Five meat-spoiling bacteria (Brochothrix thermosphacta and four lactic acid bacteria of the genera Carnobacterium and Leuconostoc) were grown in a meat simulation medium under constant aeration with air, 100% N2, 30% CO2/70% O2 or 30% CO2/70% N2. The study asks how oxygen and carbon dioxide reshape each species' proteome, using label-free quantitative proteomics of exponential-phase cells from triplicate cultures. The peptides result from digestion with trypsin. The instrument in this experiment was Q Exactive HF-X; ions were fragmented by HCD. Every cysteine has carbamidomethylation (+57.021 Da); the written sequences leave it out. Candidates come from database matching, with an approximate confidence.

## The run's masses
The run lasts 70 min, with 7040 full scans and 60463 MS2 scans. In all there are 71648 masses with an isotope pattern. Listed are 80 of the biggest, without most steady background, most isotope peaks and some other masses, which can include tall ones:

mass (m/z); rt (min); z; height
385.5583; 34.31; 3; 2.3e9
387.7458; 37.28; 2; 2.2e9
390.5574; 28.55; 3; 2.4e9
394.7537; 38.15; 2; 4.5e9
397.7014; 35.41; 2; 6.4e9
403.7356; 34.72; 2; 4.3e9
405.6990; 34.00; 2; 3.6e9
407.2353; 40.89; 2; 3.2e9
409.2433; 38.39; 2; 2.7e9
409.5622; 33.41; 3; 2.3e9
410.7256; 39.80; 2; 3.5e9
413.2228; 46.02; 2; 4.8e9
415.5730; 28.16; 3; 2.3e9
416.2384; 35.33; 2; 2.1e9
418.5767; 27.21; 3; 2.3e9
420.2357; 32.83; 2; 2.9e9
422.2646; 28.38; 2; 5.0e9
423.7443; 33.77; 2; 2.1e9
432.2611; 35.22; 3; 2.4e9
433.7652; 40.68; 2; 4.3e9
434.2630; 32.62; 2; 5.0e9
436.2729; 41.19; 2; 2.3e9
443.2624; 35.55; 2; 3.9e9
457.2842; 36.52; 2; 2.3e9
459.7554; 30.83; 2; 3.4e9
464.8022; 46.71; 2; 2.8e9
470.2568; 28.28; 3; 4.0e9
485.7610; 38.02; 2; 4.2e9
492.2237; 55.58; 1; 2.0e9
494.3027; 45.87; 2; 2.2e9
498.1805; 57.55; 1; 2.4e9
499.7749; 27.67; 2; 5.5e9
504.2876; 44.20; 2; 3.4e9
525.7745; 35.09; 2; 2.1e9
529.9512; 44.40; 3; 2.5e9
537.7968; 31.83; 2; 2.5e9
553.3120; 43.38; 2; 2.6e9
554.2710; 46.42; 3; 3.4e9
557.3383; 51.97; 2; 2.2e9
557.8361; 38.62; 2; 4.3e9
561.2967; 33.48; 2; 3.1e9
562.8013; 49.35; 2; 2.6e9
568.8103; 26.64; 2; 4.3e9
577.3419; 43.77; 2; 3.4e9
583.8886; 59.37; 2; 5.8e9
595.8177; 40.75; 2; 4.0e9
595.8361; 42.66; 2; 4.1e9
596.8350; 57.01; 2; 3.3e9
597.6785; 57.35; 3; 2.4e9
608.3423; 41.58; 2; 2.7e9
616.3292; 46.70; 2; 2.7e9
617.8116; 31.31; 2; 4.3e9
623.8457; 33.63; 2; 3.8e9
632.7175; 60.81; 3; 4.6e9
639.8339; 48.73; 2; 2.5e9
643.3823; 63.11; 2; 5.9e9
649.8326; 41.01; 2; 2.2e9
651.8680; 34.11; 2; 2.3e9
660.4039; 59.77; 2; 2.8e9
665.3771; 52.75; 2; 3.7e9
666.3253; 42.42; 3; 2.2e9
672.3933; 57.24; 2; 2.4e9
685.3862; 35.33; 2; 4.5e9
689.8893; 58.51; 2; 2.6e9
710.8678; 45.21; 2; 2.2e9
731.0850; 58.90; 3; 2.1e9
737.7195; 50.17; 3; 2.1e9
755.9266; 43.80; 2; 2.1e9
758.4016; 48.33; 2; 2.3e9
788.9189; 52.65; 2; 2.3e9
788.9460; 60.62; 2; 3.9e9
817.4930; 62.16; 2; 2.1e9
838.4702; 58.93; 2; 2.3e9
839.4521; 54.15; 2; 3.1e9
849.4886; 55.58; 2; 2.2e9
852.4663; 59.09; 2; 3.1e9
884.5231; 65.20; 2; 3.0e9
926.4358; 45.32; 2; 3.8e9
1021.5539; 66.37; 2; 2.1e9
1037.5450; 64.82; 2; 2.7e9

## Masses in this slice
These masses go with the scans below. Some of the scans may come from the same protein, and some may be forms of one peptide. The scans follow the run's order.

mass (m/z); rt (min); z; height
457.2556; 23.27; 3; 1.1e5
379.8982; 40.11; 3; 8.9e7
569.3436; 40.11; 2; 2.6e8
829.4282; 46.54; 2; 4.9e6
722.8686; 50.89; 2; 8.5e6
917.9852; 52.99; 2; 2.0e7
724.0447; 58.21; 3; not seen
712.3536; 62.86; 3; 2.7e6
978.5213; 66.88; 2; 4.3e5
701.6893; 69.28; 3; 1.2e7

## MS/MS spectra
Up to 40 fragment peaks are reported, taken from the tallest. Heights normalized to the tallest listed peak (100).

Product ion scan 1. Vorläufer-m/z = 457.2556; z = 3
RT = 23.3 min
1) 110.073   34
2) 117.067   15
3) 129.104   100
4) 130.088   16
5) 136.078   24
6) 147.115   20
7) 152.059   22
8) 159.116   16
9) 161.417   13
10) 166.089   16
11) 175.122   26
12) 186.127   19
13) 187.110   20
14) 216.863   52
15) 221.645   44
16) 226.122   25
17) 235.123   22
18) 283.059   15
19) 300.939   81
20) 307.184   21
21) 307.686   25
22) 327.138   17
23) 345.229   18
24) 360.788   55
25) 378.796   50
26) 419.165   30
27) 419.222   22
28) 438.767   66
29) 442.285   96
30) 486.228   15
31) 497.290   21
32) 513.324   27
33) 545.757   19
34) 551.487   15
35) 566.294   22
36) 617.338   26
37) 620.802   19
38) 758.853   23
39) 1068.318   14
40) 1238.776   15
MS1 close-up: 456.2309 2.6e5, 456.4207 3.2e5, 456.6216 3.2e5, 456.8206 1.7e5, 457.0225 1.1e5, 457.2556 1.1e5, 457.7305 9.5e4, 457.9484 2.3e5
Best match: no confident match

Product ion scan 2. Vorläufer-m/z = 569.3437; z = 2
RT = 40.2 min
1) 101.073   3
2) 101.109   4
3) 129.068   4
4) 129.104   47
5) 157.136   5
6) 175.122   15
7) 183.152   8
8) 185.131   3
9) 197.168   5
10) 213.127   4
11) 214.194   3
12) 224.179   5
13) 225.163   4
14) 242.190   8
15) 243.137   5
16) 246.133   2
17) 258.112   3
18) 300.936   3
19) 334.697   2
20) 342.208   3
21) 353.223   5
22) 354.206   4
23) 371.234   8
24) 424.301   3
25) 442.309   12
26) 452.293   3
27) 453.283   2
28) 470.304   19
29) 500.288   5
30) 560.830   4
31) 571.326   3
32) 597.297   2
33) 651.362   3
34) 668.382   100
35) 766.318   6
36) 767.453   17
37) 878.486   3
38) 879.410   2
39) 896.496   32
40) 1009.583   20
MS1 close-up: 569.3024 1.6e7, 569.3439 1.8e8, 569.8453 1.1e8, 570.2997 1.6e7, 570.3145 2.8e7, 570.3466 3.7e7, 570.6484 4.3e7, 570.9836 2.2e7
Best match: KLEVPAPIDR (prob. 0.99)
Fragment matches: [(101.11, "a_1"), (175.12, "y_1"), (214.19, "a_2"), (224.18, "b_2-H2O"), (225.16, "b_2-NH3"), (242.19, "b_2"), (243.14, "internal-LE"), (334.70, "y_6 2+"), (342.21, "internal-LEV"), (353.22, "b_3-H2O"), (354.21, "b_3-NH3"), (371.23, "b_3"), (442.31, "a_4"), (452.29, "b_4-H2O"), (470.30, "b_4"), (500.29, "y_4"), (560.83, "precursor-NH3 2+"), (571.33, "y_5"), (651.36, "y_6-NH3"), (668.38, "y_6"), (767.45, "y_7"), (878.49, "y_8-H2O"), (896.50, "y_8"), (1009.58, "y_9")]

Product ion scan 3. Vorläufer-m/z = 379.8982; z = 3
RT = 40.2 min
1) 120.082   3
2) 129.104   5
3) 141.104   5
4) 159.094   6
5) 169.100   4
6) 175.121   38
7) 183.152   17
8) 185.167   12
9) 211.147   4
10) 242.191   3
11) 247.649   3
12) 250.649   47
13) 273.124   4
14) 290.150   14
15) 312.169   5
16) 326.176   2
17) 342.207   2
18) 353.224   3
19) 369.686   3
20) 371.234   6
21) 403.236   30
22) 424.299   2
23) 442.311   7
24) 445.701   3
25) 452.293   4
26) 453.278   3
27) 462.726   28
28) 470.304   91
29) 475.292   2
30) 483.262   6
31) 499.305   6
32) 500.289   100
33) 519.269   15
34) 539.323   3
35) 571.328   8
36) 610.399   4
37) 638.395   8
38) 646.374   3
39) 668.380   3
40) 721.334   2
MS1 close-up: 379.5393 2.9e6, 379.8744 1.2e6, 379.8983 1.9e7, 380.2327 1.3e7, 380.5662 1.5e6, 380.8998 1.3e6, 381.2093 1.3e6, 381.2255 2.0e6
Same neutral mass as scan 2, at another charge and at about the same time. The peaks in common include scan 2's b_2, b_3, b_4, y_1, y_4, y_5 and y_6.
Best match: KLEVPAPIDR (prob. 0.99)
Fragment matches: [(141.10, "internal-PA-CO"), (169.10, "internal-PA"), (175.12, "y_1"), (183.15, "internal-PI-CO"), (211.15, "internal-PI"), (242.19, "b_2"), (250.65, "y_4 2+"), (273.12, "y_2-NH3"), (290.15, "y_2"), (326.18, "internal-EVP"), (342.21, "internal-LEV"), (353.22, "b_3-H2O"), (371.23, "b_3"), (403.24, "y_3"), (442.31, "a_4"), (452.29, "b_4-H2O"), (453.28, "b_4-NH3"), (470.30, "b_4"), (483.26, "y_4-NH3"), (500.29, "y_4"), (571.33, "y_5"), (610.40, "a_6"), (638.40, "b_6"), (668.38, "y_6")]

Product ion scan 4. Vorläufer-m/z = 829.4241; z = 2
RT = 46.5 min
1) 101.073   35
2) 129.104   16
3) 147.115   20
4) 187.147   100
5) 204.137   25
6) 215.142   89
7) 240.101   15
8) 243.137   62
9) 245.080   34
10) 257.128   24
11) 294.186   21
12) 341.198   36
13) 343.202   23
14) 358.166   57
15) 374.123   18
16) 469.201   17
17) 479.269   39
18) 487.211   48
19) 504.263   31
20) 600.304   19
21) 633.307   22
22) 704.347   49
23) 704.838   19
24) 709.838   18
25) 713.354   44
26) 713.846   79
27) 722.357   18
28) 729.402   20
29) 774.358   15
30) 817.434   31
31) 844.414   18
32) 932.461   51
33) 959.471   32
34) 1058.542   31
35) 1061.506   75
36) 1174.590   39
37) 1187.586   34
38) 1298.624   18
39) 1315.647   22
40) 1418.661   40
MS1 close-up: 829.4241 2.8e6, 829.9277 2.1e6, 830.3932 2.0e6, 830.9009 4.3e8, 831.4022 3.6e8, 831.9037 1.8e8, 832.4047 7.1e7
Best match: TIQQEVDDHIGQFK (prob. 0.99)
Fragment matches: [(101.07, "imm Q"), (129.10, "y_1-H2O"), (147.12, "y_1"), (187.15, "a_2"), (215.14, "b_2"), (257.13, "internal-QQ"), (294.19, "y_2"), (343.20, "b_3"), (479.27, "y_4"), (600.30, "b_5"), (713.35, "y_12-H2O 2+"), (713.85, "y_12-NH3 2+"), (722.36, "y_12 2+"), (959.47, "y_8"), (1058.54, "y_9"), (1187.59, "y_10"), (1298.62, "y_11-NH3"), (1315.65, "y_11")]

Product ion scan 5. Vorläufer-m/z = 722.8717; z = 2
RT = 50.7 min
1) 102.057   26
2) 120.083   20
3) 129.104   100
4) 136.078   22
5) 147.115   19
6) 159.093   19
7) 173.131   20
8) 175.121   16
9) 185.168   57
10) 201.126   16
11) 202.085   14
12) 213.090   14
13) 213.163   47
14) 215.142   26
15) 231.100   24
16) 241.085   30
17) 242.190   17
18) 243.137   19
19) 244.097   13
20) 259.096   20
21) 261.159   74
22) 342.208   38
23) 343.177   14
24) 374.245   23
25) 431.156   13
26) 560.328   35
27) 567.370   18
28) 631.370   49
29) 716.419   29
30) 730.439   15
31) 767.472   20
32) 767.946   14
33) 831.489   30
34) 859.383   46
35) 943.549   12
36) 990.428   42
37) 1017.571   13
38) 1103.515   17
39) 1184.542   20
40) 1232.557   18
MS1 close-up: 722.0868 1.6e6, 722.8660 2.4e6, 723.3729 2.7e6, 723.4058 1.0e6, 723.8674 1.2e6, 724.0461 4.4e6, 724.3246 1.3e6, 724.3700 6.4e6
Best match: EEENGGIGVWLKN (prob. 0.90)
Fragment matches: [(102.06, "a_1"), (159.09, "imm W"), (231.10, "a_2"), (241.09, "b_2-H2O"), (259.10, "b_2"), (261.16, "y_2"), (374.25, "y_3"), (560.33, "y_4"), (716.42, "y_6"), (943.55, "y_9")]

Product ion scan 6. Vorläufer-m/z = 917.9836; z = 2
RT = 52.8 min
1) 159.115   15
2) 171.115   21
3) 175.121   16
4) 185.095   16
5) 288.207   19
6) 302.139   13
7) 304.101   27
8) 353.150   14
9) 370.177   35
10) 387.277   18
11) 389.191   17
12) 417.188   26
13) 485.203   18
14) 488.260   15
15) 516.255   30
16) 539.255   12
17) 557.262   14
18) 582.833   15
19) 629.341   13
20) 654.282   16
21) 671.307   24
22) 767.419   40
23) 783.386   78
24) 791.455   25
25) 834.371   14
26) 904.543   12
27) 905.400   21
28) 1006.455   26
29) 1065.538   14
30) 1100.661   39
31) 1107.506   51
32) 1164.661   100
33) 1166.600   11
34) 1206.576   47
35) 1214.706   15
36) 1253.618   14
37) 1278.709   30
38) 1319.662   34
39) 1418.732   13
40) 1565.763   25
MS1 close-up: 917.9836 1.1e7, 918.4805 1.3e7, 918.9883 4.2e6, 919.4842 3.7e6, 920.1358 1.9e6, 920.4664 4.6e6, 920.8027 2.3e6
Best match: SVDPSANPYLSM[+15.9949]AVVLR (prob. 0.99)
Fragment matches: [(159.12, "a_2"), (175.12, "y_1"), (288.21, "y_2"), (302.14, "b_3"), (370.18, "internal-PSAN"), (387.28, "y_3"), (488.26, "internal-NPYL"), (539.26, "b_6-H2O"), (557.26, "b_6"), (582.83, "y_10 2+"), (654.28, "b_7-NH3"), (671.31, "b_7"), (767.42, "y_14 2+"), (791.46, "y_7"), (904.54, "y_8"), (1100.66, "y_10-CH4SO"), (1164.66, "y_10"), (1214.71, "y_11-CH4SO"), (1278.71, "y_11")]
Probably co-isolated: GMDIVIVTTANTDEEAR (2+, m/z 917.96): b_3 304.10, b_4 417.19, b_5 516.26, b_6 629.34, y_7 834.37, y_9 1006.46, y_10 1107.51, y_11 1206.58, y_12 1319.66, y_13 1418.73

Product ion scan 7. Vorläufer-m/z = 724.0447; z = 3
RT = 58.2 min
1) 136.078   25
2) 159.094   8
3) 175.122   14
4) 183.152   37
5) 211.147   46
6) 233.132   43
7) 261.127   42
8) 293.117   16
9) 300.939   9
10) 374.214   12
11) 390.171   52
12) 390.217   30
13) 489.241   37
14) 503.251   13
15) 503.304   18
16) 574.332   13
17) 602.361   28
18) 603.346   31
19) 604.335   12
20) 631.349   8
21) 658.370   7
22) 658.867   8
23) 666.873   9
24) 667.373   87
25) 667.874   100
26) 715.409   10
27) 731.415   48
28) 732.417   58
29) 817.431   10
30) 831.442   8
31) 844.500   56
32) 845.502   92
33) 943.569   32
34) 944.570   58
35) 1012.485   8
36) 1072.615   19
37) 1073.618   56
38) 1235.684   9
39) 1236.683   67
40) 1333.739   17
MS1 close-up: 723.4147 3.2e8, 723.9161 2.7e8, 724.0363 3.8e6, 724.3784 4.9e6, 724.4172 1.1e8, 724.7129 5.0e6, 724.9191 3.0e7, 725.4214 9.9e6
Best match: IIHFNEEELEVWLENQK (prob. 0.60) / something unlisted (prob. 0.40)
Fragment matches: [(159.09, "imm W"), (631.35, "y_5"), (817.43, "y_6"), (1012.49, "b_8")]

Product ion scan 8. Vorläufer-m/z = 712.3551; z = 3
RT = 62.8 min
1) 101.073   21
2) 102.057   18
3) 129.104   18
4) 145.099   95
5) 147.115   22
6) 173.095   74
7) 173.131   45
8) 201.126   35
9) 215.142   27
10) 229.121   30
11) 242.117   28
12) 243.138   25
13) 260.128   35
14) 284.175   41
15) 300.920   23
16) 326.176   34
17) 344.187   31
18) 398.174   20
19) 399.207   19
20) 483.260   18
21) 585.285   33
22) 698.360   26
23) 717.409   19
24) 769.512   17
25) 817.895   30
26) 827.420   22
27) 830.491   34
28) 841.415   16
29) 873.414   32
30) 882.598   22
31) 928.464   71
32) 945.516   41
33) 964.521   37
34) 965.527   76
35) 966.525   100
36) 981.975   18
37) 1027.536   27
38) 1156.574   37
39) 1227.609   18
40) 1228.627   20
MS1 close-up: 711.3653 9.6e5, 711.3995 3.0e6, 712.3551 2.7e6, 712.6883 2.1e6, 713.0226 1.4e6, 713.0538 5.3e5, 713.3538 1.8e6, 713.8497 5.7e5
Best match: TASLQM[+15.9949]M[+15.9949]LAEVTELWDHK (prob. 0.99)
Fragment matches: [(101.07, "imm Q"), (102.06, "imm E"), (129.10, "y_1-H2O"), (145.10, "a_2"), (147.12, "y_1"), (173.10, "b_2"), (173.13, "internal-SL-CO"), (201.13, "internal-SL"), (215.14, "internal-EL-CO"), (229.12, "internal-EV"), (242.12, "b_3-H2O"), (243.14, "internal-EL"), (260.13, "b_3"), (284.18, "y_2"), (326.18, "internal-TEL-H2O"), (344.19, "internal-TEL"), (399.21, "y_3"), (483.26, "b_5-H2O"), (585.29, "y_4"), (698.36, "y_5"), (817.90, "y_13 2+"), (827.42, "y_6"), (873.41, "y_14-NH3 2+"), (928.46, "y_7"), (981.98, "y_16 2+"), (1027.54, "y_8"), (1156.57, "y_9"), (1227.61, "y_10")]

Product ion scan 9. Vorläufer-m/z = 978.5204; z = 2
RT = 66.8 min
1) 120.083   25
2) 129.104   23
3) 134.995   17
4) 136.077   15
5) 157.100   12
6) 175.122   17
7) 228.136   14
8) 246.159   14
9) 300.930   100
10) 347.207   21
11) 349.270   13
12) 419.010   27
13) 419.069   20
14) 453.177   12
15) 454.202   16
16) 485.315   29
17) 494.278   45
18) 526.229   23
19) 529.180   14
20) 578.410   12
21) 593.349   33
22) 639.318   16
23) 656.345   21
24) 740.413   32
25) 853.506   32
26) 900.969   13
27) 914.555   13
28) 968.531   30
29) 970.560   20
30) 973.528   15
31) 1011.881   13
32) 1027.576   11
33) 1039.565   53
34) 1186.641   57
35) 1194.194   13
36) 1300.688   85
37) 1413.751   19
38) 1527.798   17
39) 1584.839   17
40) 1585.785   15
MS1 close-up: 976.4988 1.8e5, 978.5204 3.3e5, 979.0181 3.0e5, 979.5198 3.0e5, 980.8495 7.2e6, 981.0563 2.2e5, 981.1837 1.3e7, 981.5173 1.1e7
Best match: GVAGSGNINFADLFVFTAR (prob. 0.99)
Fragment matches: [(120.08, "imm F"), (129.10, "a_2"), (157.10, "b_2"), (175.12, "y_1"), (228.14, "b_3"), (246.16, "y_2"), (347.21, "y_3"), (494.28, "y_4"), (526.23, "b_7-NH3"), (593.35, "y_5"), (639.32, "b_8-NH3"), (656.35, "b_8"), (740.41, "y_6"), (853.51, "y_7"), (968.53, "y_8"), (1039.57, "y_9"), (1186.64, "y_10"), (1300.69, "y_11"), (1413.75, "y_12"), (1527.80, "y_13"), (1584.84, "y_14")]

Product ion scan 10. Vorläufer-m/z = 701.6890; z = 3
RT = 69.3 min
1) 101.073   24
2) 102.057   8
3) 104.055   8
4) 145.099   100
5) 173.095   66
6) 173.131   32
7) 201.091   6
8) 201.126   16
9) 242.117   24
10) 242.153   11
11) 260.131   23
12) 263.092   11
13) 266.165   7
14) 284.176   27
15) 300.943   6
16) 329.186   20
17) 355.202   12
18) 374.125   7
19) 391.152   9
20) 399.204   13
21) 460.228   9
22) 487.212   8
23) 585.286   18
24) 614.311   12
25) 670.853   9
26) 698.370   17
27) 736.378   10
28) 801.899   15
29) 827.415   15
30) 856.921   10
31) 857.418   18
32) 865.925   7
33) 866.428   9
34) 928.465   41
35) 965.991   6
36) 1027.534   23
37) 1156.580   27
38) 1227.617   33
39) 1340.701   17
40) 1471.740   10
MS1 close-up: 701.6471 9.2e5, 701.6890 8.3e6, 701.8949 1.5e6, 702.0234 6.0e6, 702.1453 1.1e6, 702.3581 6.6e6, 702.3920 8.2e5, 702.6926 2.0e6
Against scan 8, the neutral mass is about 32.00 Da lighter. Recurring here: that scan's y_3, y_4, y_5, y_6, y_7, y_8, y_9 and y_10. Shifted by that mass, divided by the ion's charge: that scan's y_13 2+ to 801.90, y_16 2+ to 965.99.
Best match: TASLQMMLAEVTELWDHK (prob. 0.99)
Fragment matches: [(101.07, "imm Q"), (102.06, "imm E"), (104.06, "imm M"), (145.10, "a_2"), (173.10, "b_2"), (173.13, "internal-SL-CO"), (201.09, "internal-AE"), (201.13, "internal-SL"), (242.12, "b_3-H2O"), (242.15, "internal-LQ"), (260.13, "b_3"), (263.09, "internal-MM"), (266.17, "y_2-H2O"), (284.18, "y_2"), (329.19, "internal-SLQ"), (355.20, "b_4-H2O"), (391.15, "internal-QMM"), (399.20, "y_3"), (460.23, "internal-SLQM"), (585.29, "y_4"), (614.31, "y_10 2+"), (670.85, "y_11 2+"), (698.37, "y_5"), (736.38, "y_12 2+"), (801.90, "y_13 2+"), (827.42, "y_6"), (856.92, "y_14-H2O 2+"), (857.42, "y_14-NH3 2+"), (865.93, "y_14 2+"), (866.43, "y_14 2+ M+1"), (928.47, "y_7"), (965.99, "y_16 2+"), (1027.53, "y_8"), (1156.58, "y_9"), (1227.62, "y_10"), (1340.70, "y_11"), (1471.74, "y_12")]

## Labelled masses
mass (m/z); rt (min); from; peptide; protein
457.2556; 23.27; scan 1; not assigned; -
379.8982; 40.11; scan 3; KLEVPAPIDR; glnA
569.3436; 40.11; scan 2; KLEVPAPIDR; glnA
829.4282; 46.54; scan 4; TIQQEVDDHIGQFK; Nucleotide pyrophosphohydrolase (A0A1D2L5L0)
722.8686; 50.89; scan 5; EEENGGIGVWLKN; yqgQ
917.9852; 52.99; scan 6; SVDPSANPYLSM[+15.9949]AVVLR; glnA
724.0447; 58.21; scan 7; IIHFNEEELEVWLENQK (uncertain); Peptidase S54 rhomboid domain-containing protein (A0A1D2LBJ5), if the peptide is right
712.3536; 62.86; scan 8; TASLQM[+15.9949]M[+15.9949]LAEVTELWDHK; yqgQ
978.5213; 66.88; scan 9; GVAGSGNINFADLFVFTAR; Class Ib ribonucleoside-diphosphate reductase assembly flavoprotein NrdI (A0A1D2K882)
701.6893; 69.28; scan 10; TASLQMMLAEVTELWDHK; yqgQ

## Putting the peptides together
- Scans 2, 3 and 6: 2 peptides of Glutamine synthetase (glnA, A0A1D2LWE1). These scans cover residues 335-351 and 360-369 of its 443 residues.
- Scans 5, 8 and 10: 2 peptides of DUF910 domain-containing protein (yqgQ, A0A1D2KQ53). These scans cover residues 24-41 and 61-73 of its 73 residues.